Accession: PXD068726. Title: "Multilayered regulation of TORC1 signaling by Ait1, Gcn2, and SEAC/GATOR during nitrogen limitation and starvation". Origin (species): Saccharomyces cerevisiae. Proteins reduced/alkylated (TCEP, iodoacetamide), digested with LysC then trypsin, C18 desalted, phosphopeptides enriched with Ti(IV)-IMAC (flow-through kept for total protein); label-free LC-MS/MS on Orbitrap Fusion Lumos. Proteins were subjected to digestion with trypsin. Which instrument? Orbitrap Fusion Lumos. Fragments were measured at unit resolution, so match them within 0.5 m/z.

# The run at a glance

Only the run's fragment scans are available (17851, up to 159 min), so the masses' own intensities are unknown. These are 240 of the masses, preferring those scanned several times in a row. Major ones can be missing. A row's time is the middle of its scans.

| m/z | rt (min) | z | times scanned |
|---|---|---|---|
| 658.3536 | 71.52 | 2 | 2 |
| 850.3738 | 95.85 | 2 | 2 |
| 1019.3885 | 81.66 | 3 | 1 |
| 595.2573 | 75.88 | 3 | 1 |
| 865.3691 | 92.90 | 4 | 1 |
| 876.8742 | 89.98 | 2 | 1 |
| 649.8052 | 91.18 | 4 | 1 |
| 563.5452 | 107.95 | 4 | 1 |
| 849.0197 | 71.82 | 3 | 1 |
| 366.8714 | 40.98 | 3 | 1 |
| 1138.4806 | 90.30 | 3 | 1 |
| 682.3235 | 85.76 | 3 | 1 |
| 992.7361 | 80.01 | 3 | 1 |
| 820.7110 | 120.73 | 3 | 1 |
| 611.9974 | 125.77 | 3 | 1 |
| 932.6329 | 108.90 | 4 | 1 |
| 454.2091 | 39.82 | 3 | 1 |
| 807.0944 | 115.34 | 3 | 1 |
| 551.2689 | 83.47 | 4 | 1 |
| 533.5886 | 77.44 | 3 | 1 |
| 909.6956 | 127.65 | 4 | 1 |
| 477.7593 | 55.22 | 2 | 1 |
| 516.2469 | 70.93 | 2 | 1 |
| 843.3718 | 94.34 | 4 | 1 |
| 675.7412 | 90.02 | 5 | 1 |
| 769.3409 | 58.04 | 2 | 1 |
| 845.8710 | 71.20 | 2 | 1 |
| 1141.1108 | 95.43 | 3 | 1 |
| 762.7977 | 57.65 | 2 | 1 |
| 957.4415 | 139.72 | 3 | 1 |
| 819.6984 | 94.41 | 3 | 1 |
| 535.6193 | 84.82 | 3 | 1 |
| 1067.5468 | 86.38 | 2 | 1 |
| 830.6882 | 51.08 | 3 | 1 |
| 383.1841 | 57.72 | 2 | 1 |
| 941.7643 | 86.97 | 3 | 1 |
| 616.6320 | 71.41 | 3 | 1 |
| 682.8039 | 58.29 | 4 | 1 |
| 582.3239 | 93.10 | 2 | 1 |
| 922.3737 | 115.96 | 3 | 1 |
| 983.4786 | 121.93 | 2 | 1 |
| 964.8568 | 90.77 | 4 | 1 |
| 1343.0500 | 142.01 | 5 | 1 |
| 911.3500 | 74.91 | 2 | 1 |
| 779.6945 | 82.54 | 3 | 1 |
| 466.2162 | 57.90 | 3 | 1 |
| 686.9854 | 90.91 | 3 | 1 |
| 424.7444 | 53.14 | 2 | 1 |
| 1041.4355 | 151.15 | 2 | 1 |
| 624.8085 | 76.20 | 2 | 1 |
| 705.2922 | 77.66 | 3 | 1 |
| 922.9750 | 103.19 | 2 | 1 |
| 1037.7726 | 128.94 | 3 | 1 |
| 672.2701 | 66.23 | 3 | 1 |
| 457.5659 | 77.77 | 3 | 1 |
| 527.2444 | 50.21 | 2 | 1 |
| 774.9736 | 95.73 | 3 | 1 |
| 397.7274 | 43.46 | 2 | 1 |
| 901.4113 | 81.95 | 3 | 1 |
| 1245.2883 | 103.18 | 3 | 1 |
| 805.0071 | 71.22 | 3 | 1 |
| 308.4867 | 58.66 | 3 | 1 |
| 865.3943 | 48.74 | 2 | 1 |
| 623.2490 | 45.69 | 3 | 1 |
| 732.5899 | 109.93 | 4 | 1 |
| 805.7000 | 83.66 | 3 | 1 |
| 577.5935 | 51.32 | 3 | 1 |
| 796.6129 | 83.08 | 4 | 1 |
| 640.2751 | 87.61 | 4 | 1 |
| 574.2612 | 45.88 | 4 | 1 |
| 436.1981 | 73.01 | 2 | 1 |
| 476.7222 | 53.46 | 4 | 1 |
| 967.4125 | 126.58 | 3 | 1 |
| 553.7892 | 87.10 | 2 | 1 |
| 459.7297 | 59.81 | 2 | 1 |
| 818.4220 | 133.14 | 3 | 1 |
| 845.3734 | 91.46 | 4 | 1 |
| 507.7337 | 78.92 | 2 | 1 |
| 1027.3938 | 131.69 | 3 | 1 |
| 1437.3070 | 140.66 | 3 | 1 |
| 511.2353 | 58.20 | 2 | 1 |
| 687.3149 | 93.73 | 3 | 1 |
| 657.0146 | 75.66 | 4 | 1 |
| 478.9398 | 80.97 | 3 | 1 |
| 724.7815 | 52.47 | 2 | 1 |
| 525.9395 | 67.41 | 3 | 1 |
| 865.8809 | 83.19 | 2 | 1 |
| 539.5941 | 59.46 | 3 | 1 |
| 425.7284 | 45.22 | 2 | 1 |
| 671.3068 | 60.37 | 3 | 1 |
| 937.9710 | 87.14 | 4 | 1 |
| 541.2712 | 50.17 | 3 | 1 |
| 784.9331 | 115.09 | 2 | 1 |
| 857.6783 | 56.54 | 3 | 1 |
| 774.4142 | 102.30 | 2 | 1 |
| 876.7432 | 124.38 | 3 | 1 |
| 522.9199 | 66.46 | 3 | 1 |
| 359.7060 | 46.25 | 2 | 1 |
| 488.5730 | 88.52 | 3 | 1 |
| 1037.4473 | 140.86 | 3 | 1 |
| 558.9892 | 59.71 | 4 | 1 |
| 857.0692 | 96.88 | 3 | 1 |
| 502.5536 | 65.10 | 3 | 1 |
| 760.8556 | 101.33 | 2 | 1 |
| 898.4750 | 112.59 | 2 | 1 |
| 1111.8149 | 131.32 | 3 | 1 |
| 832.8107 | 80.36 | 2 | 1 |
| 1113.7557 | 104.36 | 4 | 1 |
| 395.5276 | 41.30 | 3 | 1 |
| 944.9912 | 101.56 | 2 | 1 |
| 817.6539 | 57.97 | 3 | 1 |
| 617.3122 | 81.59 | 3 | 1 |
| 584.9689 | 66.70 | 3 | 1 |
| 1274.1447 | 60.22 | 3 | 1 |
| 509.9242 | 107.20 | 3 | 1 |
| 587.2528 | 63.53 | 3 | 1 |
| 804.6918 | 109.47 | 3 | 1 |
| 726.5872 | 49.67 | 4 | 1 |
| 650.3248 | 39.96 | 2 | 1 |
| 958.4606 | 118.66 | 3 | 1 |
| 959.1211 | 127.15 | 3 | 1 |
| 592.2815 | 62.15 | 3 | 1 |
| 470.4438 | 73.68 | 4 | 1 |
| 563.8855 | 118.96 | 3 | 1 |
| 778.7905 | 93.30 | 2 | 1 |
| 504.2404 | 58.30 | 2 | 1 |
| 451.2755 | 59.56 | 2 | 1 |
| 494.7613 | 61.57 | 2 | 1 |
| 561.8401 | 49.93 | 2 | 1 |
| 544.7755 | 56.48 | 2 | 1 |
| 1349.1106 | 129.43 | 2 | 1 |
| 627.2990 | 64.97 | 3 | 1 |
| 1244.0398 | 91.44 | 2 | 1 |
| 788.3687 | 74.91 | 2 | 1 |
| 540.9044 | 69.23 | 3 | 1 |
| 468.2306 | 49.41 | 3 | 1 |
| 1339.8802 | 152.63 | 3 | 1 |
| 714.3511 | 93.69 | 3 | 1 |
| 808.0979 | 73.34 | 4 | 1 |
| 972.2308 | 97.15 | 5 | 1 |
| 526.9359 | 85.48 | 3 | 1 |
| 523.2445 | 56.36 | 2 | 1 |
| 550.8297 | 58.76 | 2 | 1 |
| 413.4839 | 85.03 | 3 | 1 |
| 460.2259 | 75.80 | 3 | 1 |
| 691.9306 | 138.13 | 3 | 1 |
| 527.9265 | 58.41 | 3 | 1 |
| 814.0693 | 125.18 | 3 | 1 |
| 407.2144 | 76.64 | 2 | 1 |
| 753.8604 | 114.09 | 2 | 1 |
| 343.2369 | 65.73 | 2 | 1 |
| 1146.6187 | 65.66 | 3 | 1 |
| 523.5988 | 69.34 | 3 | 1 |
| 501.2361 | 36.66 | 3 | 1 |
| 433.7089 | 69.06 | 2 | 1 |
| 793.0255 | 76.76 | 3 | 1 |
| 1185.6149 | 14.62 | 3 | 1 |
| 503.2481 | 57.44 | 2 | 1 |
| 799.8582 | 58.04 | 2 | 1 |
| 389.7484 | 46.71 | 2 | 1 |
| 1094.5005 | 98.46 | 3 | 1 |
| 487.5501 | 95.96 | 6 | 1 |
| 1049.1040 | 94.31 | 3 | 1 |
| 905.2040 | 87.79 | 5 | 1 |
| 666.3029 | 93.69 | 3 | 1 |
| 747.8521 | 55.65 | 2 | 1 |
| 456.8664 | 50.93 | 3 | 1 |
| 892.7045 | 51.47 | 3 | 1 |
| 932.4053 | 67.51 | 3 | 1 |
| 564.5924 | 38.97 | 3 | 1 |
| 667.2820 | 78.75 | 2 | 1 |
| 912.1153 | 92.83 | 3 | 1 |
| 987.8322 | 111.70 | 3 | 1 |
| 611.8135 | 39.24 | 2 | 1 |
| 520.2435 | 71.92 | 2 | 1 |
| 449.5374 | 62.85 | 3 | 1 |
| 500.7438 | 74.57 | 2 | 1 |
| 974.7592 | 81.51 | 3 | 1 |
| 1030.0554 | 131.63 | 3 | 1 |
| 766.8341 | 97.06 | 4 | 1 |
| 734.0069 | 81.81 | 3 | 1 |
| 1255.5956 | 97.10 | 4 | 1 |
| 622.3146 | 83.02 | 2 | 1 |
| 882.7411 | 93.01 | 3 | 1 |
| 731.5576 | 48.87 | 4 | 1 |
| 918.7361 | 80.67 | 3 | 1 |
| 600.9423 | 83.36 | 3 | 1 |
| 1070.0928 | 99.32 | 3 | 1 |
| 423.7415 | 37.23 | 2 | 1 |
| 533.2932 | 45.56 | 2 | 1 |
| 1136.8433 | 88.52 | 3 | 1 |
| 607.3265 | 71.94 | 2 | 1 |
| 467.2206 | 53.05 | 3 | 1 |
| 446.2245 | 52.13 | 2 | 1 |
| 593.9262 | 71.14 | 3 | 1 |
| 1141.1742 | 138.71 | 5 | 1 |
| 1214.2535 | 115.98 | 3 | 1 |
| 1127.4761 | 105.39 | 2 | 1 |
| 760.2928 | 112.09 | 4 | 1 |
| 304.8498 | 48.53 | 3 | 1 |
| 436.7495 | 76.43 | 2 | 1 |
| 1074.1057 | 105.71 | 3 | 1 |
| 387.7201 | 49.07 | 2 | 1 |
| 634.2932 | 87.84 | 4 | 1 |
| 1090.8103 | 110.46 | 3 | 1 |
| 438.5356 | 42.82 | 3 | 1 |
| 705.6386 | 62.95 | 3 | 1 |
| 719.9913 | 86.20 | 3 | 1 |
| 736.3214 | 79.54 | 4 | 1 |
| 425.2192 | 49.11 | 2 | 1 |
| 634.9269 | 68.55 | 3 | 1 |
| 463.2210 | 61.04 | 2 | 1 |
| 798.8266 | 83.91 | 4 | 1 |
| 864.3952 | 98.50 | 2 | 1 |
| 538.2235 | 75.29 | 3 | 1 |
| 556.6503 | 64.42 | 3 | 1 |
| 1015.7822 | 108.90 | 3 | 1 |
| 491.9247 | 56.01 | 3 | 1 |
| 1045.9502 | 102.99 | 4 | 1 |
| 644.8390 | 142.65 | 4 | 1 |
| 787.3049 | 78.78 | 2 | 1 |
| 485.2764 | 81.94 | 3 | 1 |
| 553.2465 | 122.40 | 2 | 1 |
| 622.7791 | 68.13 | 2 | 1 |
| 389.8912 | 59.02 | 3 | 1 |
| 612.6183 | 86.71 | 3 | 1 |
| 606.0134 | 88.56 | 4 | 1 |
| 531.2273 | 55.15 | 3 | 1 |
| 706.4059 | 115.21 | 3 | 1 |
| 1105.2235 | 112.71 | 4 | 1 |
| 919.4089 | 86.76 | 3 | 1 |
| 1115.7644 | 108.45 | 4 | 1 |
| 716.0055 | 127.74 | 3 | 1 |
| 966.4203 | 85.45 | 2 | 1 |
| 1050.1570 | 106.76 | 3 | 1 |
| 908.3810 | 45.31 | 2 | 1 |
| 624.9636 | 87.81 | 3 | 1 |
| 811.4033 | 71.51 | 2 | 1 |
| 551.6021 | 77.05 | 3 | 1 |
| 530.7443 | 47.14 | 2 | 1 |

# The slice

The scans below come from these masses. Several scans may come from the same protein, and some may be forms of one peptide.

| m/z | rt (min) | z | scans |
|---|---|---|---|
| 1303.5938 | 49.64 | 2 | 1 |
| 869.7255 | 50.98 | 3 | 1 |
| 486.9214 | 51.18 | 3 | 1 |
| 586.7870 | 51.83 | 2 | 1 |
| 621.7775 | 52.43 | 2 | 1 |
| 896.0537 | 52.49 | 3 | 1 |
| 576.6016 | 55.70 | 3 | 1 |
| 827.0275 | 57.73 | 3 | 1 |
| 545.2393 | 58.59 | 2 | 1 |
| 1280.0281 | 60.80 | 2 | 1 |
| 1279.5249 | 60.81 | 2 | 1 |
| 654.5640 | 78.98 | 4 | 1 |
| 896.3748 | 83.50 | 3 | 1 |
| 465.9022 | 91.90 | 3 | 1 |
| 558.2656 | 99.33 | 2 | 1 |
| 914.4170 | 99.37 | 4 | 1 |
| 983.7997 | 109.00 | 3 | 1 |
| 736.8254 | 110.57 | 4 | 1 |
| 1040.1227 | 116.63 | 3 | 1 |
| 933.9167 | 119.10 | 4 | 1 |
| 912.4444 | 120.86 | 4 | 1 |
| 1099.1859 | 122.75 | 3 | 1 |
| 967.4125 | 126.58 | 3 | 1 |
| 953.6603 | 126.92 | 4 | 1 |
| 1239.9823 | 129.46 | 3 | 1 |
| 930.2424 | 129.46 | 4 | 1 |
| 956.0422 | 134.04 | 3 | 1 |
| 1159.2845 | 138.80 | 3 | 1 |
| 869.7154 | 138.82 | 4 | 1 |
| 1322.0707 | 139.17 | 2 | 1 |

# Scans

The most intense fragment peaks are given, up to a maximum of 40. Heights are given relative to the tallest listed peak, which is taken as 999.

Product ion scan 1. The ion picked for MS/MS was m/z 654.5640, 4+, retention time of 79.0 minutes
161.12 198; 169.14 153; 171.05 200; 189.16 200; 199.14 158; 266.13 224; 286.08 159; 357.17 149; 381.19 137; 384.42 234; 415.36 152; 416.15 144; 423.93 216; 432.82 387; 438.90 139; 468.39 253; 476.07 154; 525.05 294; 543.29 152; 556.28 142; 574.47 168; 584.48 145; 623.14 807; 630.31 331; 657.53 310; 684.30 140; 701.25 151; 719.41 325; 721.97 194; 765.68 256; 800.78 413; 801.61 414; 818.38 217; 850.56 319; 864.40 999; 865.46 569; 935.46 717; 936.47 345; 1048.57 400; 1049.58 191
Rank 1: TSSSAEGVVVASES(+79.97)PVIAPHGSSHSR (confidence 95%)
From: Phosphate system positive regulatory protein PHO4 (PHO4, P07270)
Peak identities: 384.42 [y7 2+], 864.40 [y8], 432.82 [y8 2+], 935.46 [y9], 468.39 [y9 2+], 1048.57 [y10], 525.05 [y10 2+], 574.47 [y11 2+], 623.14 [y12 2+], 543.29 [y15 3+], 189.16 [b2], 719.41 [b8], 818.38 [b9], 381.19 [y3-H2O], 556.28 [y5-NH3], 657.53 [y13-H3PO4 2+], 721.97 [y14-H3PO4 2+], 765.68 [y15-H3PO4 2+], 171.05 [b2-H2O], 701.25 [b8-H2O], 161.12 [a2], 865.46 [y8 iso1], 936.47 [y9 iso1], 1049.58 [y10 iso1]

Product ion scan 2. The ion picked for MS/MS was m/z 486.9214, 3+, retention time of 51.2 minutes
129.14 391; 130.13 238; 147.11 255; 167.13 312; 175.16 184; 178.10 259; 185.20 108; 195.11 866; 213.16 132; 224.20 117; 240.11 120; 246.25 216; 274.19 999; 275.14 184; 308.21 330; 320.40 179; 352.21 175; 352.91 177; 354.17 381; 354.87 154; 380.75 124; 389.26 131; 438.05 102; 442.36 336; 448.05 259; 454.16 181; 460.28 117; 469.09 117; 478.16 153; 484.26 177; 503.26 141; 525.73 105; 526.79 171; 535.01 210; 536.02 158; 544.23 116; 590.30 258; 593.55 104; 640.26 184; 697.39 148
Rank 1: GHIVEKGES(+79.97)PVVK (confidence 99%)
From: Serine/threonine-protein kinase BUR1 (SGV1, P23293)
Peak identities: 147.11 [y1], 246.25 [y2], 442.36 [y4], 526.79 [y9 2+], 195.11 [b2], 308.21 [b3], 129.14 [y1-H2O], 697.39 [y7-H3PO4], 460.28 [b9-H3PO4 2+], 167.13 [a2], 389.26 [b4-H2O or y7-H2O 2+]

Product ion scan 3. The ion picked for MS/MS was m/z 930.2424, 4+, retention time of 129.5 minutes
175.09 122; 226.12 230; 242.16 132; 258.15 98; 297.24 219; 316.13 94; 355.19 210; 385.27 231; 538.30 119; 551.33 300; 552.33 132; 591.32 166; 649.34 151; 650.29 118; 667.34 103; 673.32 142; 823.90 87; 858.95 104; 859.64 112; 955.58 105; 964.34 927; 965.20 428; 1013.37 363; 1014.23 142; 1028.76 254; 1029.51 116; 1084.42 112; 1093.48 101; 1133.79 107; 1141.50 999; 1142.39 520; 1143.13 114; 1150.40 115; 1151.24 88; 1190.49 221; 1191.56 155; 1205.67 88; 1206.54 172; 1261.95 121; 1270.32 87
Rank 1: MALQTQPAQLQEPQEPLSTLRPVSNPTIPS(+79.97)PLR (confidence 90%)
From: Lipid droplet organization protein LDO16 (LDO16, P40219) (or a close relative)
Peak identities: 175.09 [y1], 385.27 [y3], 649.34 [y5], 1013.37 [y18 2+], 1141.50 [y20 2+], 316.13 [b3], 673.32 [b6], 551.33 [y5-H3PO4], 858.95 [y16-H3PO4 2+], 955.58 [y17-H2O 2+], 1028.76 [y19-H3PO4 2+], 1205.67 [y22-H3PO4 2+], 964.34 [y17 2+ or y18-H3PO4 2+], 1190.49 [y21 2+ or y32-H2O 3+]

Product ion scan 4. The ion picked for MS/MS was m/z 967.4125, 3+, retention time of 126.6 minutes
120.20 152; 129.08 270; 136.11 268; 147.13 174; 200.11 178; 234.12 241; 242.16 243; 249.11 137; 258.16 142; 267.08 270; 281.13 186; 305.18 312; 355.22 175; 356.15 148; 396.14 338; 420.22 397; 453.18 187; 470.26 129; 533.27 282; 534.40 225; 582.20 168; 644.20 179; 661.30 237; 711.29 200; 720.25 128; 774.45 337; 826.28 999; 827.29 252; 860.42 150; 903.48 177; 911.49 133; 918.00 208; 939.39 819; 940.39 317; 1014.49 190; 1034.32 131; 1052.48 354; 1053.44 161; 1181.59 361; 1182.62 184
Rank 1: (+42.01)-SHEGEEDLLEYS(+79.97)DNEQEIQIDASK (confidence 70%); else (+42.01)-SHEGEEDLLEY(+79.97)SDNEQEIQIDASK (confidence 25%)
Localization is not certain.
From: ATP-dependent RNA helicase SUB2 (SUB2, A6ZXP4)
Peak identities under the best match: 147.13 [y1], 234.12 [y2], 305.18 [y3], 420.22 [y4], 533.27 [y5], 661.30 [y6], 774.45 [y7], 903.48 [y8], 860.42 [y14 2+], 267.08 [b2], 396.14 [b3], 453.18 [b4], 582.20 [b5], 711.29 [b6], 826.28 [b7], 939.39 [b8], 470.26 [b8 2+], 1052.48 [b9], 1181.59 [b10], 129.08 [y1-H2O], 1014.49 [y9-NH3], 249.11 [b2-H2O], 136.11 [immonium Y], 827.29 [b7 iso1], 940.39 [b8 iso1], 1053.44 [b9 iso1], 1182.62 [b10 iso1]

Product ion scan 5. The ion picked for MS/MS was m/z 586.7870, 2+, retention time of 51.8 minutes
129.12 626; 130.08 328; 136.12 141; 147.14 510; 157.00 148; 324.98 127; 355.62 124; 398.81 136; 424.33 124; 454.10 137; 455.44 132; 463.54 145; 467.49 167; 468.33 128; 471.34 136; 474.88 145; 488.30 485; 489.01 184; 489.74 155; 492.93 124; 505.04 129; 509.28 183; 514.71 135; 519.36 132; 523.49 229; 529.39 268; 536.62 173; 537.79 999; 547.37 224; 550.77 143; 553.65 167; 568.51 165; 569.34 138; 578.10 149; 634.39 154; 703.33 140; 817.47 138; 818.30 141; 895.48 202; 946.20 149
Rank 1: KENS(+79.97)SLSSIK (confidence 65%); else KENSS(+79.97)LSSIK (confidence 15%); else KENSSLS(+79.97)SIK (confidence 10%)
Localization is not certain.
From: Histone promoter control protein 2 (HPC2, Q01448)
Peak identities under the best match: 147.14 [y1], 547.37 [y5], 634.39 [y6], 129.12 [y1-H2O], 529.39 [y5-H2O], 703.33 [y7-H3PO4], 817.47 [y8-H3PO4], 895.48 [b8-H2O], 537.79 [precursor-H3PO4 2+], 578.10 [precursor-H2O 2+]

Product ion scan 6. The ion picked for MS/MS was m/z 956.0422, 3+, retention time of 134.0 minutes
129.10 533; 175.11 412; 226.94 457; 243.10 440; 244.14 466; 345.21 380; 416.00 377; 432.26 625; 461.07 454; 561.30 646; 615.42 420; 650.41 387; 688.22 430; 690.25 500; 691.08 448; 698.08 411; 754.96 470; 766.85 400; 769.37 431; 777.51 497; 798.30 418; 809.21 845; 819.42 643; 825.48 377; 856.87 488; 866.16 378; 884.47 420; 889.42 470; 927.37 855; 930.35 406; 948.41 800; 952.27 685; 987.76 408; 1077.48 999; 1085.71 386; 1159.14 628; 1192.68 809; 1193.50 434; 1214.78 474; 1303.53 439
Rank 1: QDS(+79.97)TSKLEDFFS(+79.97)EDEEEEESGLR (confidence 30%); else QDSTS(+79.97)KLEDFFS(+79.97)EDEEEEESGLR (confidence 25%); else QDS(+79.97)TS(+79.97)KLEDFFSEDEEEEESGLR (confidence 15%); else QDST(+79.97)SKLEDFFS(+79.97)EDEEEEESGLR (confidence 10%)
Localization is not certain.
From: Transcription elongation factor SPT6 (SPT6, P23615), if the peptide is right
Peak identities under the best match: 175.11 [y1], 345.21 [y3], 432.26 [y4], 561.30 [y5], 690.25 [y6], 819.42 [y7], 948.41 [y8], 1077.48 [y9], 1192.68 [y10], 244.14 [b2], 1193.50 [y10 iso1]

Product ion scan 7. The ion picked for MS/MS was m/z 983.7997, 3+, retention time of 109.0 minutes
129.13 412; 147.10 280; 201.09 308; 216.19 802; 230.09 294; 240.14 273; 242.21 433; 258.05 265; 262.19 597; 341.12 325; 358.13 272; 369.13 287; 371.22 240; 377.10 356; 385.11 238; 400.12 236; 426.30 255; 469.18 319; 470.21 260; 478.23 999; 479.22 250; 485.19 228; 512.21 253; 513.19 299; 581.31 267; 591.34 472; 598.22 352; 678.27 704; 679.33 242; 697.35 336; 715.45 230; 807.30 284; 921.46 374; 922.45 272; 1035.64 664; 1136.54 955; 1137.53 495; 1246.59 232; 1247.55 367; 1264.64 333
Rank 1: SDINTNSLLQEQNDLQTNNESLTDDK (confidence 90%)
From: Cu(2+) suppressing and bleomycin sensitive protein 1 (CUB1, Q08977)
Peak identities: 147.10 [y1], 262.19 [y2], 377.10 [y3], 478.23 [y4], 591.34 [y5], 678.27 [y6], 807.30 [y7], 921.46 [y8], 1035.64 [y9], 1136.54 [y10], 1264.64 [y11], 129.13 [y1-H2O], 1246.59 [y11-H2O], 1247.55 [y11-NH3], 513.19 [b5-H2O], 479.22 [y4 iso1], 679.33 [y6 iso1], 922.45 [y8 iso1], 1137.53 [y10 iso1]

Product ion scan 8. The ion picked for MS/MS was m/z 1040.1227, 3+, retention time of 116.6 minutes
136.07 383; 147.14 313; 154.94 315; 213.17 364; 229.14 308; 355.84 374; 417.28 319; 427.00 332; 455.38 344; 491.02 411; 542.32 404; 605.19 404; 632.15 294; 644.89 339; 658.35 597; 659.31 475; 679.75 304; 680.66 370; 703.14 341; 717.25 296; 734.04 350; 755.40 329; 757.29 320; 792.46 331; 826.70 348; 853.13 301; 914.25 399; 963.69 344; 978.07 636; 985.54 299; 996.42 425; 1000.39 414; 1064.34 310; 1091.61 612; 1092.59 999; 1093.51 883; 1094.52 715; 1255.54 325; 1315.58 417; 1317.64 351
Rank 1: NSSATGSIGSETPDLEGTPGEESTQEET(+79.97)VK selected as M+1 (confidence 30%); else NSSATGSIGSETPDLEGTPGEES(+79.97)TQEETVK selected as M+1 (confidence 25%); else NSSATGSIGSETPDLEGTPGEEST(+79.97)QEETVK selected as M+1 (confidence 15%)
Localization is not certain.
From: Binder of USO1 and GRH1 protein 1 (BUG1, Q12191), if the peptide is right
Peak identities under the best match: 147.14 [y1], 427.00 [y3], 914.25 [y7], 1064.34 [y19 2+], 605.19 [b7], 1092.59 [b12], 853.13 [b18 2+], 1315.58 [y12-H3PO4], 985.54 [b21-H2O 2+]

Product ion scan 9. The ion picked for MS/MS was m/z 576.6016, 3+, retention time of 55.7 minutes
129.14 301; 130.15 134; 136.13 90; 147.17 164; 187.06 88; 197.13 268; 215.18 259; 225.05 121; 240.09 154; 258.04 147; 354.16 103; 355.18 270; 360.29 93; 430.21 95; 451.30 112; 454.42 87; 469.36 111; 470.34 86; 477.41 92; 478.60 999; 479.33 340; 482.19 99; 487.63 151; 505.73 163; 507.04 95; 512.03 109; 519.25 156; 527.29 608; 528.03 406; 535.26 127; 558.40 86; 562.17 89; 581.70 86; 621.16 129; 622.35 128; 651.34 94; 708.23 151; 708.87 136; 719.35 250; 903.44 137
Rank 1: EIEQVKS(+79.97)DPSGTTEK (confidence 90%)
From: Binder of USO1 and GRH1 protein 1 (BUG1, Q12191)
Peak identities: 147.17 [y1], 535.26 [y5], 622.35 [y6], 719.35 [y7], 129.14 [y1-H2O], 903.44 [y9-H3PO4], 354.16 [b3-H2O], 482.19 [b4-H2O], 215.18 [a2], 360.29 [y7 2+ or y3-NH3]

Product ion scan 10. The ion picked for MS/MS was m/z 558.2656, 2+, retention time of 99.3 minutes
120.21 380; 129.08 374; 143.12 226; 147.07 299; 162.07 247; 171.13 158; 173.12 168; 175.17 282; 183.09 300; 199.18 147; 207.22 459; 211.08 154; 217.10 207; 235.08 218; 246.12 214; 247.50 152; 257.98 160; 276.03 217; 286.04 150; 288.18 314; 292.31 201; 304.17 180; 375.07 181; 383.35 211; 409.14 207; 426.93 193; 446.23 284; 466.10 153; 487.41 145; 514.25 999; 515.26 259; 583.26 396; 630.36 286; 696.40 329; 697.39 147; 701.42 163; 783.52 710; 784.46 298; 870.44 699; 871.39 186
Rank 1: FSSLS(+79.97)PELR (confidence 99%)
From: Lysophospholipase NTE1 (NTE1, Q04958)
Peak identities: 175.17 [y1], 288.18 [y2], 514.25 [y4], 235.08 [b2], 583.26 [y5-H3PO4], 292.31 [y5-H3PO4 2+], 696.40 [y6-H3PO4], 783.52 [y7-H3PO4], 870.44 [y8-H3PO4], 217.10 [b2-H2O], 304.17 [b3-H2O], 207.22 [a2], 515.26 [y4 iso1], 697.39 [y6-H3PO4 iso1], 784.46 [y7-H3PO4 iso1], 871.39 [y8-H3PO4 iso1]

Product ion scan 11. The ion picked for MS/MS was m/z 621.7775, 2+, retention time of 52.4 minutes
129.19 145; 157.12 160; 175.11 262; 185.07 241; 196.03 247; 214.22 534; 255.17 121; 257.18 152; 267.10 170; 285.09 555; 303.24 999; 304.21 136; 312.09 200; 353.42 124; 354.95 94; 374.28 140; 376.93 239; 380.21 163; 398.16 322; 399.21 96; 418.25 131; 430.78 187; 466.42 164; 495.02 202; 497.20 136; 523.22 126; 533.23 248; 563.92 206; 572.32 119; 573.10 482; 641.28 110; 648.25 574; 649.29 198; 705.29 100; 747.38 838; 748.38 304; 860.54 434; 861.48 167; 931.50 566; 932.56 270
Rank 1: SS(+79.97)GALVDDDKR (confidence 75%); else S(+79.97)SGALVDDDKR (confidence 25%)
Localization is not certain.
From: Phosphate system positive regulatory protein PHO4 (PHO4, P07270)
Peak identities under the best match: 175.11 [y1], 303.24 [y2], 418.25 [y3], 533.23 [y4], 648.25 [y5], 747.38 [y6], 374.28 [y6 2+], 860.54 [y7], 430.78 [y7 2+], 931.50 [y8], 466.42 [y8 2+], 495.02 [y9 2+], 255.17 [b2], 312.09 [b3], 214.22 [b3-H3PO4], 285.09 [b4-H3PO4], 398.16 [b5-H3PO4], 497.20 [b6-H3PO4], 157.12 [b2-H3PO4 or y1-H2O], 573.10 [precursor-H3PO4 2+], 399.21 [b5-H3PO4 iso1], 649.29 [y5 iso1], 748.38 [y6 iso1], 861.48 [y7 iso1], 932.56 [y8 iso1]

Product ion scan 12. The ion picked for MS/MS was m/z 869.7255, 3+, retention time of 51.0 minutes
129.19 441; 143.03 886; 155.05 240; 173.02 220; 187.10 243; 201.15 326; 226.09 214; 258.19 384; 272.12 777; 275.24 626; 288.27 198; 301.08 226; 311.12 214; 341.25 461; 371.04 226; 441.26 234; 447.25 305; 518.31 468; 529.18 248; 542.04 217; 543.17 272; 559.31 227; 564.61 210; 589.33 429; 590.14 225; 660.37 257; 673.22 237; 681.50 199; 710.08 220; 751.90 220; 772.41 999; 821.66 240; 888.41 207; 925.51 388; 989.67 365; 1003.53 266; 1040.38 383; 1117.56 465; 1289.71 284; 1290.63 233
Rank 1: AAEAGETGAATSATEGDNN(+0.98)NNAAAGDKK (confidence 70%); else AAEAGETGAATSATEGDN(+0.98)NNNAAAGDKK (confidence 10%); else AAEAGETGAATSATEGDNNNN(+0.98)AAAGDKK (confidence 10%); else AAEAGETGAATSATEGDNNN(+0.98)NAAAGDKK (confidence 10%)
Localization is not certain.
From: ATP-dependent RNA helicase SUB2 (SUB2, A6ZXP4)
Peak identities under the best match: 275.24 [y2], 447.25 [y4], 518.31 [y5], 589.33 [y6], 660.37 [y7], 888.41 [y9], 1003.53 [y10], 1117.56 [y11], 559.31 [y11 2+], 1289.71 [y13], 710.08 [y14 2+], 925.51 [y19 2+], 989.67 [y21 2+], 1040.38 [y22 2+], 143.03 [b2], 272.12 [b3], 529.18 [b6], 129.19 [y1-H2O], 258.19 [y2-NH3], 1290.63 [y13 iso1]

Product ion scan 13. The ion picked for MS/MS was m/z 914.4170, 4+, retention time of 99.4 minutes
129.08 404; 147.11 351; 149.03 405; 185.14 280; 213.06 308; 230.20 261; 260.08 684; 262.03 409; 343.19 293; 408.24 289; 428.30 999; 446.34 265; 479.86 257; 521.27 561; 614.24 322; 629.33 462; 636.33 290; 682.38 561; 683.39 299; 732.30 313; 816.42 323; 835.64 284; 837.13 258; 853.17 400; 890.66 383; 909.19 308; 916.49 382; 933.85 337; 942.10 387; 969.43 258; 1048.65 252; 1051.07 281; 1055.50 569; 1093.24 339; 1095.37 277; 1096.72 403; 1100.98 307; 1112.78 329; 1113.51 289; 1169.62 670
Rank 1: MQTQTDTNAEVLNTDNSIKKETGSDS(+79.97)EDLFNK selected as M+1 (confidence 40%); else MQTQTDTNAEVLNTDNSIKKETGS(+79.97)DSEDLFNK selected as M+1 (confidence 25%); else MQTQTDTNAEVLNTDNS(+79.97)IKKETGSDSEDLFNK selected as M+1 (confidence 10%); else MQTQTDTNAEVLNTDNSIKKET(+79.97)GSDSEDLFNK selected as M+1 (confidence 10%)
Localization is not certain.
From: Histone promoter control protein 2 (HPC2, Q01448)
Peak identities under the best match: 147.11 [y1], 408.24 [y3], 521.27 [y4], 636.33 [y5], 260.08 [b2], 129.08 [y1-H2O], 890.66 [y16-H3PO4 2+], 1095.37 [y19-H2O 2+], 1112.78 [y20-H3PO4 2+], 343.19 [b3-H2O]

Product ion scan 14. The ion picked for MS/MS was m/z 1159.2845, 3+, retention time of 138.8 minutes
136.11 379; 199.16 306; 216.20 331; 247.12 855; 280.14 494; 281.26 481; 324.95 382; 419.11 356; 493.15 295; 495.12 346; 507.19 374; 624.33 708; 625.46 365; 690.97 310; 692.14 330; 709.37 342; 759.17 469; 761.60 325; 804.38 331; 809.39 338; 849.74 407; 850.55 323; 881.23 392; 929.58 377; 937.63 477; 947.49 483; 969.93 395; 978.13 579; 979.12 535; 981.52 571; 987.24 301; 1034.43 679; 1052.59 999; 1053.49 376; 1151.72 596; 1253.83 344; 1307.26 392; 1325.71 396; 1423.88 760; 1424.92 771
Rank 1: LLYSPLIHTQSAVPVTIS(+79.97)PNLVATATSTTSANK (confidence 60%); else LLYSPLIHTQSAVPVT(+79.97)ISPNLVATATSTTSANK (confidence 10%); else LLYSPLIHTQS(+79.97)AVPVTISPNLVATATSTTSANK (confidence 10%); else LLYS(+79.97)PLIHTQSAVPVTISPNLVATATSTTSANK (confidence 5%)
Localization is not certain.
From: Phosphate system positive regulatory protein PHO4 (PHO4, P07270)
Peak identities under the best match: 809.39 [y8], 981.52 [y10], 1052.59 [y11], 1151.72 [y12], 937.63 [b8], 1253.83 [b11], 1423.88 [b13], 199.16 [a2], 136.11 [immonium Y], 1053.49 [y11 iso1], 1424.92 [b13 iso1]

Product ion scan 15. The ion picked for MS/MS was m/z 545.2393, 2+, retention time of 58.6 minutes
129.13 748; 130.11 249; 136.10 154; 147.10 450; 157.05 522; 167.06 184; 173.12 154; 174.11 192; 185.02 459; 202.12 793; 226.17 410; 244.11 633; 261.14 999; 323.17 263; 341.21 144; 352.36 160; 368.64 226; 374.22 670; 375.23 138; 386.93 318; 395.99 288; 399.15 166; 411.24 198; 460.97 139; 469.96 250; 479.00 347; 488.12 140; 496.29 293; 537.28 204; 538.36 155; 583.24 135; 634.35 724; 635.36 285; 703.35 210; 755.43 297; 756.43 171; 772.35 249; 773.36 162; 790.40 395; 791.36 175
Rank 1: SNSS(+79.97)PYLNK (confidence 95%)
From: Phosphate system positive regulatory protein PHO4 (PHO4, P07270)
Peak identities: 147.10 [y1], 374.22 [y3], 537.28 [y4], 634.35 [y5], 202.12 [b2], 129.13 [y1-H2O], 244.11 [y2-NH3], 703.35 [y6-H3PO4], 352.36 [y6-H3PO4 2+], 790.40 [y7-H3PO4], 185.02 [b2-NH3], 174.11 [a2], 261.14 [y2 or a3], 496.29 [precursor-H3PO4 2+], 136.10 [immonium Y], 375.23 [y3 iso1], 635.36 [y5 iso1], 791.36 [y7-H3PO4 iso1]

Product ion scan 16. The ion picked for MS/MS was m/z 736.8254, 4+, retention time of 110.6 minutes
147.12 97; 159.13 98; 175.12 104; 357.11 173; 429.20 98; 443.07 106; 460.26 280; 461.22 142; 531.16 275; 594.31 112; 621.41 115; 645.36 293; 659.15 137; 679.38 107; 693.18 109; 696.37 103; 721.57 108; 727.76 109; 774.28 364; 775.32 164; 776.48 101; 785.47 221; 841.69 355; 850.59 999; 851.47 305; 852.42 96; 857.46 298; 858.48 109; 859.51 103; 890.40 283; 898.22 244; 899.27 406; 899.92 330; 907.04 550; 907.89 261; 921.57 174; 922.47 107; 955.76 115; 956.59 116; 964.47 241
Rank 1: EREEDDRLS(+79.97)EDDLDLLM(+15.99)ENAGVER (confidence 99%)
From: Transcription elongation factor SPT6 (SPT6, P23615)
Peak identities: 175.12 [y1], 460.26 [y4], 531.16 [y5], 645.36 [y6], 921.57 [y8], 659.15 [b5], 727.76 [b11 2+], 785.47 [b12 2+], 841.69 [b13 2+], 899.27 [b14 2+], 955.76 [b15 2+], 621.41 [b10-H3PO4 2+], 850.59 [b14-H3PO4 2+], 890.40 [b14-H2O 2+], 907.04 [b15-H3PO4 2+], 774.28 [y7 or b6], 922.47 [y8 iso1]

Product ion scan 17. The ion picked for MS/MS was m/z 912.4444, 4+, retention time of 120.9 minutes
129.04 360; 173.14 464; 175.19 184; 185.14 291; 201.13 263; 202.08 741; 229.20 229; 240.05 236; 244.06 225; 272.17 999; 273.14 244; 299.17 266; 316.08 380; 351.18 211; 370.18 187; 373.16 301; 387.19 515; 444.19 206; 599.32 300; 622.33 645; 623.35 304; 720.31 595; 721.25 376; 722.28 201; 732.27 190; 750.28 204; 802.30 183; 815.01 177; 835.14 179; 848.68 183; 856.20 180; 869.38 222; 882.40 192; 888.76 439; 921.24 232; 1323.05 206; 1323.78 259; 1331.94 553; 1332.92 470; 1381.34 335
Rank 1: NSNAASNNIPSAYAELHTEGNSIESLIKPPSS(+79.97)PR selected as M+1 (confidence 75%); else NSNAASNNIPSAYAELHTEGNSIESLIKPPS(+79.97)SPR selected as M+1 (confidence 15%)
Localization is not certain.
From: Histone promoter control protein 2 (HPC2, Q01448)
Peak identities under the best match: 175.19 [y1], 272.17 [y2], 720.31 [y6], 888.76 [y24 3+], 202.08 [b2], 316.08 [b3], 387.19 [b4], 622.33 [y6-H3PO4], 750.28 [y7-H3PO4], 1323.05 [y24-H2O 2+], 299.17 [b3-NH3], 370.18 [b4-NH3], 1331.94 [y24 2+ or y25-H3PO4 2+]

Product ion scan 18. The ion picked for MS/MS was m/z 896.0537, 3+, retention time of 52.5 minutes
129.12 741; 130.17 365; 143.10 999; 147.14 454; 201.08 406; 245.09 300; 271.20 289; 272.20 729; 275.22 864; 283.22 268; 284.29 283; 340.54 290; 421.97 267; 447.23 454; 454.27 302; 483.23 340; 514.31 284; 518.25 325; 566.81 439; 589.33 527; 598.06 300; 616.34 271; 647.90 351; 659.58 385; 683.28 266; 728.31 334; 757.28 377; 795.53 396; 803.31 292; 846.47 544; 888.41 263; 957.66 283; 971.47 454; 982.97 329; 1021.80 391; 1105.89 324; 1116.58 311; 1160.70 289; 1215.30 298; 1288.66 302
Rank 1: AAEAGET(+79.97)GAATSATEGDNNNNAAAGDKK (confidence 30%); else AAEAGETGAATS(+79.97)ATEGDNNNNAAAGDKK (confidence 25%); else AAEAGETGAAT(+79.97)SATEGDNNNNAAAGDKK (confidence 20%); else AAEAGETGAATSAT(+79.97)EGDNNNNAAAGDKK (confidence 10%)
Localization is not certain.
From: ATP-dependent RNA helicase SUB2 (SUB2, A6ZXP4)
Peak identities under the best match: 147.14 [y1], 275.22 [y2], 447.23 [y4], 518.25 [y5], 589.33 [y6], 888.41 [y9], 1116.58 [y11], 616.34 [y12 2+], 1288.66 [y13], 795.53 [y16 2+], 143.10 [b2], 272.20 [b3], 728.31 [b16 2+], 129.12 [y1-H2O]

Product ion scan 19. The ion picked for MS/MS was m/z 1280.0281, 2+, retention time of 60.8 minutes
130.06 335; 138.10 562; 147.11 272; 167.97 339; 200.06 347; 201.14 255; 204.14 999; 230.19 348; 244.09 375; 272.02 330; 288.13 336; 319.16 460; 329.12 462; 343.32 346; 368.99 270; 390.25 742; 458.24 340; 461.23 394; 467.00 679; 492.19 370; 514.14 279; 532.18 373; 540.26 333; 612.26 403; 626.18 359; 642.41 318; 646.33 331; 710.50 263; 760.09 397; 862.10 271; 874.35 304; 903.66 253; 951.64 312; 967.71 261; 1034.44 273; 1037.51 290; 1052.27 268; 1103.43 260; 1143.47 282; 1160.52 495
Rank 1: AAEAGETGAATS(+79.97)ATEGDNNNNAAAGDK selected as M+1 (confidence 30%); else AAEAGET(+79.97)GAATSATEGDNNNNAAAGDK selected as M+1 (confidence 20%); else AAEAGETGAATSAT(+79.97)EGDNNNNAAAGDK selected as M+1 (confidence 20%); else AAEAGETGAAT(+79.97)SATEGDNNNNAAAGDK selected as M+1 (confidence 20%)
Localization is not certain.
From: ATP-dependent RNA helicase SUB2 (SUB2, A6ZXP4)
Peak identities under the best match: 147.11 [y1], 319.16 [y3], 390.25 [y4], 461.23 [y5], 532.18 [y6], 646.33 [y7], 874.35 [y9], 1103.43 [y11], 1160.52 [y12], 272.02 [b3], 343.32 [b4], 514.14 [y6-H2O], 1143.47 [y12-NH3], 612.26 [b7-H2O], 244.09 [a3]

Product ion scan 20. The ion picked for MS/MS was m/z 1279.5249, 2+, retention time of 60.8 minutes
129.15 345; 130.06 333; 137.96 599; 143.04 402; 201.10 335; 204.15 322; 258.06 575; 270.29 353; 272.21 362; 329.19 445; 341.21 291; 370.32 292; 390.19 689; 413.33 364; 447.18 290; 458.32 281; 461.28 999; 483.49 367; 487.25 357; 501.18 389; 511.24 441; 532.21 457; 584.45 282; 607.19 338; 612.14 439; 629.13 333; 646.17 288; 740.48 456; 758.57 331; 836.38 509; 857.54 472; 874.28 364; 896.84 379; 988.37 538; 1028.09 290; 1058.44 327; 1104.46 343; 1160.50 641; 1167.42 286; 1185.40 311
Rank 1: AAEAGETGAATS(+79.97)ATEGDNNNNAAAGDK (confidence 35%); else AAEAGETGAAT(+79.97)SATEGDNNNNAAAGDK (confidence 20%); else AAEAGETGAATSAT(+79.97)EGDNNNNAAAGDK (confidence 15%); else AAEAGET(+79.97)GAATSATEGDNNNNAAAGDK (confidence 15%)
Localization is not certain.
From: ATP-dependent RNA helicase SUB2 (SUB2, A6ZXP4)
Peak identities under the best match: 390.19 [y4], 461.28 [y5], 532.21 [y6], 646.17 [y7], 874.28 [y9], 988.37 [y10], 1160.50 [y12], 143.04 [b2], 272.21 [b3], 129.15 [y1-H2O], 511.24 [b6-H2O], 612.14 [b7-H2O], 501.18 [a6]

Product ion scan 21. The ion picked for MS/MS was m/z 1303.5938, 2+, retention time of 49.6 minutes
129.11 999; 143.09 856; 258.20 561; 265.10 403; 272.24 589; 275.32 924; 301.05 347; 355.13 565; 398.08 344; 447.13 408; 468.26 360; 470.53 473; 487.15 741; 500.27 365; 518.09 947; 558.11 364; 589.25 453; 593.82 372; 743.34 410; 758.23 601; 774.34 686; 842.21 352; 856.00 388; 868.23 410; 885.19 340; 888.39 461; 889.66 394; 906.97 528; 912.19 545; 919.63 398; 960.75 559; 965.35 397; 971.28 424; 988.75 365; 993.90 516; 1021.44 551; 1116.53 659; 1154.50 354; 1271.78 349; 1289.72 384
Rank 1: AAEAGETGAATSATEGDNNNNAAAGDKK (confidence 90%)
From: ATP-dependent RNA helicase SUB2 (SUB2, A6ZXP4)
Peak identities: 275.32 [y2], 447.13 [y4], 518.09 [y5], 589.25 [y6], 774.34 [y8], 888.39 [y9], 1116.53 [y11], 889.66 [y18 2+], 143.09 [b2], 272.24 [b3], 758.23 [b9], 129.11 [y1-H2O]

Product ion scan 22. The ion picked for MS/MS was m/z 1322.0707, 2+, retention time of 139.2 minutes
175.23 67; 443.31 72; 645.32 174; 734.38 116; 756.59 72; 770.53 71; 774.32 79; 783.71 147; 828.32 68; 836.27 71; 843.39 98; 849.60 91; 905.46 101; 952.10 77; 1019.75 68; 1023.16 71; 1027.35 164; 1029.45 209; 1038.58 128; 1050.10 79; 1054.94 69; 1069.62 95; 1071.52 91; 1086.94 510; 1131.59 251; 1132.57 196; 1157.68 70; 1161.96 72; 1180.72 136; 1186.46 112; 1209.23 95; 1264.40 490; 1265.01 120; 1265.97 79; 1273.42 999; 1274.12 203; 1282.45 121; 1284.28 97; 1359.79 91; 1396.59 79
Rank 1: EEDDRLS(+79.97)EDDLDLLMENAGVER (confidence 90%)
From: Transcription elongation factor SPT6 (SPT6, P23615)
Peak identities: 175.23 [y1], 774.32 [y7], 905.46 [y8], 1131.59 [y10], 1359.79 [y12], 1284.28 [b10], 443.31 [y4-NH3], 1086.94 [y19-H3PO4 2+], 1071.52 [b9-H3PO4], 1186.46 [b10-H3PO4], 645.32 [b5 or y6], 1273.42 [precursor-H3PO4 2+], 1132.57 [y10 iso1]

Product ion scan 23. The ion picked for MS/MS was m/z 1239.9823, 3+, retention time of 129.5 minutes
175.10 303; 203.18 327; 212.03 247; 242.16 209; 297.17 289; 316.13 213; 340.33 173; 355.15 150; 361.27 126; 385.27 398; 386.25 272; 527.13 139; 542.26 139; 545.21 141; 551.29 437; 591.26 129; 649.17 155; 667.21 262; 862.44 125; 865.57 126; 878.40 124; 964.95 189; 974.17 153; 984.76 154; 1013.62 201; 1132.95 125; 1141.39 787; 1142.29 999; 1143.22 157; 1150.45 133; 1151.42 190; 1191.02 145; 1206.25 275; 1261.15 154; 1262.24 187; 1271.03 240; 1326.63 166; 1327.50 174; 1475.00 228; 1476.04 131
Same neutral mass as scan 3, at another charge and at about the same time. Shared peaks include that scan's b3, y1, y3 and y5.
Rank 1: MALQTQPAQLQEPQEPLSTLRPVSNPTIPS(+79.97)PLR (confidence 90%)
From: Lipid droplet organization protein LDO16 (LDO16, P40219) (or a close relative)
Peak identities: 175.10 [y1], 385.27 [y3], 649.17 [y5], 964.95 [y17 2+], 1475.00 [y26 2+], 203.18 [b2], 316.13 [b3], 545.21 [b5], 551.29 [y5-H3PO4], 862.44 [y8-H3PO4], 1141.39 [y20 2+ or y21-H3PO4 2+]

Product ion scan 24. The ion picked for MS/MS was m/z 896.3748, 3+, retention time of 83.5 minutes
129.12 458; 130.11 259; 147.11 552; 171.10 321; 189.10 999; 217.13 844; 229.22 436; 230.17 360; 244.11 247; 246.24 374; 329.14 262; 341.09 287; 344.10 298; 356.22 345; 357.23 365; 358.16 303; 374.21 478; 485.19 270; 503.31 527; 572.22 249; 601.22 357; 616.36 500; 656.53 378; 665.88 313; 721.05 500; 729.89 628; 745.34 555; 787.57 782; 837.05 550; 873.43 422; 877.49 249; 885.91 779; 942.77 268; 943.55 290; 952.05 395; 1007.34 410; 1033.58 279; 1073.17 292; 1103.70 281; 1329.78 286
Rank 1: SENNDQNDVDEES(+79.97)EEKEIEQVK (confidence 99%)
From: Binder of USO1 and GRH1 protein 1 (BUG1, Q12191)
Peak identities: 147.11 [y1], 246.24 [y2], 374.21 [y3], 503.31 [y4], 616.36 [y5], 745.34 [y6], 873.43 [y7], 885.91 [y14 2+], 943.55 [y15 2+], 217.13 [b2], 129.12 [y1-H2O], 356.22 [y3-H2O], 357.23 [y3-NH3], 485.19 [y4-H2O], 787.57 [y13-H3PO4 2+], 1073.17 [y18-H3PO4 2+], 189.10 [a2], 729.89 [b13-H3PO4 2+ or y12-H3PO4 2+]

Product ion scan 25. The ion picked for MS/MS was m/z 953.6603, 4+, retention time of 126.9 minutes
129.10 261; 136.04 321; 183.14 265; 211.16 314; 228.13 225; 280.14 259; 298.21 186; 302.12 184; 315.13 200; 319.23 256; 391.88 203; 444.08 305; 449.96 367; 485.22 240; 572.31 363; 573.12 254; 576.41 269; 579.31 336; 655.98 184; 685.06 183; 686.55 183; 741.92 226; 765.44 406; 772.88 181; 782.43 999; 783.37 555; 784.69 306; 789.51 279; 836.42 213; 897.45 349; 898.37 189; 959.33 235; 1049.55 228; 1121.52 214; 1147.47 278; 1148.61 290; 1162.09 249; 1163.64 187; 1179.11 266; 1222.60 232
Rank 1: SREAQS(+79.97)EES(+79.97)EDEESGSKENGEPLSYDPLGNLIR (confidence 15%); else SREAQS(+79.97)EESEDEES(+79.97)GSKENGEPLSYDPLGNLIR (confidence 10%); else SREAQS(+79.97)EESEDEESGS(+79.97)KENGEPLSYDPLGNLIR (confidence 10%); else S(+79.97)REAQSEES(+79.97)EDEESGSKENGEPLSYDPLGNLIR (confidence 10%)
Localization is not certain.
From: 18S rRNA aminocarboxypropyltransferase (TSR3, Q12094), if the peptide is right
Peak identities under the best match: 572.31 [y5], 782.43 [y7], 391.88 [y7 2+], 897.45 [y8], 1147.47 [y10], 772.88 [y14 2+], 444.08 [b4], 1163.64 [b20 2+], 765.44 [y7-NH3], 655.98 [b11-H3PO4 2+], 784.69 [b13-H3PO4 2+], 1179.11 [b21-H3PO4 2+], 136.04 [immonium Y], 783.37 [y7 iso1], 898.37 [y8 iso1]

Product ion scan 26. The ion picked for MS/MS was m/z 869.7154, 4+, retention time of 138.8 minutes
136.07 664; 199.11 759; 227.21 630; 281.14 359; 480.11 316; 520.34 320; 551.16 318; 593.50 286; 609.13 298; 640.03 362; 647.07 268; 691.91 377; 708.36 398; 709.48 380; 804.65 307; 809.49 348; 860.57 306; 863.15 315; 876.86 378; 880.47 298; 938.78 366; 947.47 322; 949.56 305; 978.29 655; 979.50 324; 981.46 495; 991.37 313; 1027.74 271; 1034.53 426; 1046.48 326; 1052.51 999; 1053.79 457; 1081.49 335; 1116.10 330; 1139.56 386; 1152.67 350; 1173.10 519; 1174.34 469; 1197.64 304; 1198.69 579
Rank 1: LLYS(+79.97)PLIHTQSAVPVTISPNLVATATSTTSANK (confidence 35%); else LLYSPLIHTQSAVPVTIS(+79.97)PNLVATATSTTSANK (confidence 20%); else LLYSPLIHTQS(+79.97)AVPVTISPNLVATATSTTSANK (confidence 15%); else LLY(+79.97)SPLIHTQSAVPVTISPNLVATATSTTSANK (confidence 10%)
Localization is not certain.
From: Phosphate system positive regulatory protein PHO4 (PHO4, P07270), if the peptide is right
Peak identities under the best match: 520.34 [y5], 708.36 [y7], 809.49 [y8], 981.46 [y10], 1052.51 [y11], 938.78 [y19 2+], 227.21 [b2], 1027.74 [y21-H2O 2+], 199.11 [a2], 880.47 [y9 or b7], 136.07 [immonium Y]

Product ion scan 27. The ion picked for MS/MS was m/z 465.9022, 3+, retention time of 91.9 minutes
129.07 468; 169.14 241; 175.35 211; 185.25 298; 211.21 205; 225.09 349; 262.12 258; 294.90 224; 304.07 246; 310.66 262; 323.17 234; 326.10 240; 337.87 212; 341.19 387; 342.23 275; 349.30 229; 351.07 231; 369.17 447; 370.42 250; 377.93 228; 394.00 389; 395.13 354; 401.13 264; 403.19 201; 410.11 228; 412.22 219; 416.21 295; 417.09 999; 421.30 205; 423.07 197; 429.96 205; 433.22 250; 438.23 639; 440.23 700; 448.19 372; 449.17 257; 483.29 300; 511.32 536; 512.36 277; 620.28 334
Rank 1: RLVAAPT(+79.97)VS(+79.97)PPK (confidence 99%)
From: Histone promoter control protein 2 (HPC2, Q01448)
Peak identities: 341.19 [y3], 620.28 [y11 2+], 369.17 [b3], 185.25 [b3 2+], 440.23 [b4], 511.32 [b5], 323.17 [y3-H2O], 410.11 [y4-H3PO4], 429.96 [y8-H3PO4 2+], 129.07 [a1 or y1-H2O], 433.22 [precursor-H3PO4 3+]

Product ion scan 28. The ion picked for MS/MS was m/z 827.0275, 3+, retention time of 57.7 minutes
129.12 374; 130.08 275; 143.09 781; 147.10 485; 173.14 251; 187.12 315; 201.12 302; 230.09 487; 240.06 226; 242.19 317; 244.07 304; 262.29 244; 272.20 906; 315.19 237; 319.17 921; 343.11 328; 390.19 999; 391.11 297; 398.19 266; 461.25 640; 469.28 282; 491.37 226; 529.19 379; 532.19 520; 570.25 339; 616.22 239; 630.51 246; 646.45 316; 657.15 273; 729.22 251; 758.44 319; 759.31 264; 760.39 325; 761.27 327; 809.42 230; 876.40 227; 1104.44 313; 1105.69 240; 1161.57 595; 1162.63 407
Rank 1: AAEAGETGAATSATEGDNN(+0.98)NNAAAGDK (confidence 35%); else AAEAGETGAATSATEGDNNN(+0.98)NAAAGDK (confidence 30%); else AAEAGETGAATSATEGDN(+0.98)NNNAAAGDK (confidence 30%); else AAEAGETGAATSATEGDNNNN(+0.98)AAAGDK (confidence 5%)
Localization is not certain.
From: ATP-dependent RNA helicase SUB2 (SUB2, A6ZXP4)
Peak identities under the best match: 147.10 [y1], 262.29 [y2], 319.17 [y3], 390.19 [y4], 461.25 [y5], 532.19 [y6], 646.45 [y7], 760.39 [y8], 1104.44 [y11], 1161.57 [y12], 143.09 [b2], 272.20 [b3], 343.11 [b4], 529.19 [b6], 758.44 [b9], 129.12 [y1-H2O], 244.07 [a3], 315.19 [a4], 391.11 [y4 iso1], 1162.63 [y12 iso1]

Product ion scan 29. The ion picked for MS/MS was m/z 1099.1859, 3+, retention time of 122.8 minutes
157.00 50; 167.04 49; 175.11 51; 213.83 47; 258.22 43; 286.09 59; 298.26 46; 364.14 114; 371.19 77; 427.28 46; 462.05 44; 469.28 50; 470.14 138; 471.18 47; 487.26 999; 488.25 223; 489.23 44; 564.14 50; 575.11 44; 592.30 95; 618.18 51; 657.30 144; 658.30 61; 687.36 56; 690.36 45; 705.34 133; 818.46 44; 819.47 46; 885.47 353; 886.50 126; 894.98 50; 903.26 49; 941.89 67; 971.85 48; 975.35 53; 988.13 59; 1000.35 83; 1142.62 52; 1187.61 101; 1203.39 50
Rank 1: GASPS(+79.97)PIIISGSSSTSPSGPSSSSTNPMGIPTNR (confidence 35%); else GAS(+79.97)PSPIIISGSSSTSPSGPSSSSTNPMGIPTNR (confidence 35%)
Localization is not certain.
From: Histone promoter control protein 2 (HPC2, Q01448), if the peptide is right
Peak identities under the best match: 175.11 [y1], 487.26 [y4], 657.30 [y6], 885.47 [y8], 1187.61 [y11], 988.13 [y20 2+], 690.36 [b7], 469.28 [y4-H2O], 470.14 [y4-NH3], 462.05 [b5-H2O], 592.30 [b7-H3PO4], 705.34 [b8-H3PO4], 818.46 [b9-H3PO4], 471.18 [y4-NH3 iso1], 488.25 [y4 iso1], 658.30 [y6 iso1], 886.50 [y8 iso1]

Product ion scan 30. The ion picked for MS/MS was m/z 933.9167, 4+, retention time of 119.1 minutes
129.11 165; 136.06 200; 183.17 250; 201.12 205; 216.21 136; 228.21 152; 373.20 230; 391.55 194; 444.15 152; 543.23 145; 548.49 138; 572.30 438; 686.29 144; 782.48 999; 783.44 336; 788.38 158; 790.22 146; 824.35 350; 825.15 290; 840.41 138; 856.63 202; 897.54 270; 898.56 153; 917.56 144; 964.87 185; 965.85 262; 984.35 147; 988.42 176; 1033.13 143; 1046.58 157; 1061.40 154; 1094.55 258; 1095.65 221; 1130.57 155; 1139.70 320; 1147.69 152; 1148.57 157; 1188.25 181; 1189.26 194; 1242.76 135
Rank 1: SREAQSEES(+79.97)EDEESGSKEN(+0.98)GEPLSYDPLGNLIR (confidence 70%); else SREAQSEESEDEES(+79.97)GSKENGEPLSYDPLGNLIR selected as M+1 (confidence 5%); else SREAQSEESEDEESGS(+79.97)KENGEPLSYDPLGNLIR selected as M+1 (confidence 5%)
From: 18S rRNA aminocarboxypropyltransferase (TSR3, Q12094), if the peptide is right
Peak identities under the best match: 201.12 [y3 2+], 782.48 [y7], 897.54 [y8], 1147.69 [y10], 373.20 [b3], 444.15 [b4], 788.38 [b7], 917.56 [b8], 1130.57 [y10-NH3], 1242.76 [y11-H2O], 1046.58 [b19-H3PO4 2+], 1139.70 [b21-H3PO4 2+], 216.21 [a2], 572.30 [b5 or y5], 984.35 [b26 3+ or b27-H3PO4 3+], 1188.25 [b22-H3PO4 2+ or b21 2+], 136.06 [immonium Y], 783.44 [y7 iso1], 898.56 [y8 iso1]

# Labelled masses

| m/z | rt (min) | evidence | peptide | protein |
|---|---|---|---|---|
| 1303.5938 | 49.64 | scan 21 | AAEAGETGAATSATEGDNNNNAAAGDKK | SUB2 |
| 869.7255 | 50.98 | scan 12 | AAEAGETGAATSATEGDNN(+0.98)NNAAAGDKK (site uncertain) | SUB2 |
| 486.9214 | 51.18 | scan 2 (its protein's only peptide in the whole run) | GHIVEKGES(+79.97)PVVK | SGV1 (rests on one peptide) |
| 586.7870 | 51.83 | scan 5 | KENS(+79.97)SLSSIK (site uncertain) | HPC2 |
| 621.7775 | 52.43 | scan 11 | SS(+79.97)GALVDDDKR (site uncertain) | PHO4 |
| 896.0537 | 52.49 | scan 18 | AAEAGET(+79.97)GAATSATEGDNNNNAAAGDKK (site uncertain) | SUB2 |
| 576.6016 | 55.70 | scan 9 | EIEQVKS(+79.97)DPSGTTEK | BUG1 |
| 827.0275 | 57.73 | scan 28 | AAEAGETGAATSATEGDNN(+0.98)NNAAAGDK (site uncertain) | SUB2 |
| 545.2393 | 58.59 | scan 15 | SNSS(+79.97)PYLNK | PHO4 |
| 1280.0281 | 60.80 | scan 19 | AAEAGETGAATS(+79.97)ATEGDNNNNAAAGDK selected as M+1 (site uncertain) | SUB2 |
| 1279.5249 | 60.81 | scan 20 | AAEAGETGAATS(+79.97)ATEGDNNNNAAAGDK (site uncertain) | SUB2 |
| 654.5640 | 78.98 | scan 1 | TSSSAEGVVVASES(+79.97)PVIAPHGSSHSR | PHO4 |
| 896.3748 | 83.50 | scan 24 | SENNDQNDVDEES(+79.97)EEKEIEQVK | BUG1 |
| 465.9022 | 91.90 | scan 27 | RLVAAPT(+79.97)VS(+79.97)PPK | HPC2 |
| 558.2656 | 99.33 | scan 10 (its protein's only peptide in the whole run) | FSSLS(+79.97)PELR | NTE1 (rests on one peptide) |
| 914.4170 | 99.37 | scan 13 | MQTQTDTNAEVLNTDNSIKKETGSDS(+79.97)EDLFNK selected as M+1 (site uncertain) | HPC2 |
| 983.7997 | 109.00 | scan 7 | SDINTNSLLQEQNDLQTNNESLTDDK | CUB1 |
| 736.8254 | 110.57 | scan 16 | EREEDDRLS(+79.97)EDDLDLLM(+15.99)ENAGVER | SPT6 |
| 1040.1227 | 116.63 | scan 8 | NSSATGSIGSETPDLEGTPGEESTQEET(+79.97)VK selected as M+1 (only a guess) | BUG1, if the peptide is right |
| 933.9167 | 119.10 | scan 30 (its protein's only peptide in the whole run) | SREAQSEES(+79.97)EDEESGSKEN(+0.98)GEPLSYDPLGNLIR (uncertain) | TSR3, if the peptide is right (rests on one peptide) |
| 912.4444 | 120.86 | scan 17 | NSNAASNNIPSAYAELHTEGNSIESLIKPPSS(+79.97)PR selected as M+1 (site uncertain) | HPC2 |
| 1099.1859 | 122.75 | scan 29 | GASPS(+79.97)PIIISGSSSTSPSGPSSSSTNPMGIPTNR (only a guess) | HPC2, if the peptide is right |
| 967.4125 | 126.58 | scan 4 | (+42.01)-SHEGEEDLLEYS(+79.97)DNEQEIQIDASK (site uncertain) | SUB2 |
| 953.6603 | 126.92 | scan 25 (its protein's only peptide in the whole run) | SREAQS(+79.97)EES(+79.97)EDEESGSKENGEPLSYDPLGNLIR (only a guess) | TSR3, if the peptide is right (rests on one peptide) |
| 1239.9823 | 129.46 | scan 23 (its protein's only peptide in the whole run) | MALQTQPAQLQEPQEPLSTLRPVSNPTIPS(+79.97)PLR | LDO16 (or a close relative) (rests on one peptide) |
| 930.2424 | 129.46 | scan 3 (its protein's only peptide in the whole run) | MALQTQPAQLQEPQEPLSTLRPVSNPTIPS(+79.97)PLR | LDO16 (or a close relative) (rests on one peptide) |
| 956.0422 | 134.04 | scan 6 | QDS(+79.97)TSKLEDFFS(+79.97)EDEEEEESGLR (only a guess) | SPT6, if the peptide is right |
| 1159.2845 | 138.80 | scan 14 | LLYSPLIHTQSAVPVTIS(+79.97)PNLVATATSTTSANK (site uncertain) | PHO4 |
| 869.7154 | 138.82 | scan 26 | LLYS(+79.97)PLIHTQSAVPVTISPNLVATATSTTSANK (only a guess) | PHO4, if the peptide is right |
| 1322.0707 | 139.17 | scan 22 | EEDDRLS(+79.97)EDDLDLLMENAGVER | SPT6 |

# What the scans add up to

- Scans 1, 11, 14 and 15: 4 peptides of Phosphate system positive regulatory protein PHO4 (PHO4, P07270). These scans cover residues 111-143, 149-157, 210-235 and 242-252 of its 312 residues. Scan 26 may belong here too.
- Scans 4, 12, 18, 19, 20, 21 and 28: 3 peptides of ATP-dependent RNA helicase SUB2 (SUB2, A6ZXP4). These scans cover residues 2-53 of its 446 residues.
- Scans 5, 13, 17 and 27: 4 peptides of Histone promoter control protein 2 (HPC2, Q01448). These scans cover residues 24-55, 193-226, 385-394 and 427-438 of its 625 residues. Scan 29 may belong here too.
- Scans 9 and 24: 2 peptides of Binder of USO1 and GRH1 protein 1 (BUG1, Q12191). These scans cover residues 75-105 of its 341 residues. Scan 8 may belong here too.
- Scans 16 and 22: 2 peptides of Transcription elongation factor SPT6 (SPT6, P23615). These scans cover residues 86-109 of its 1451 residues. Scan 6 may belong here too.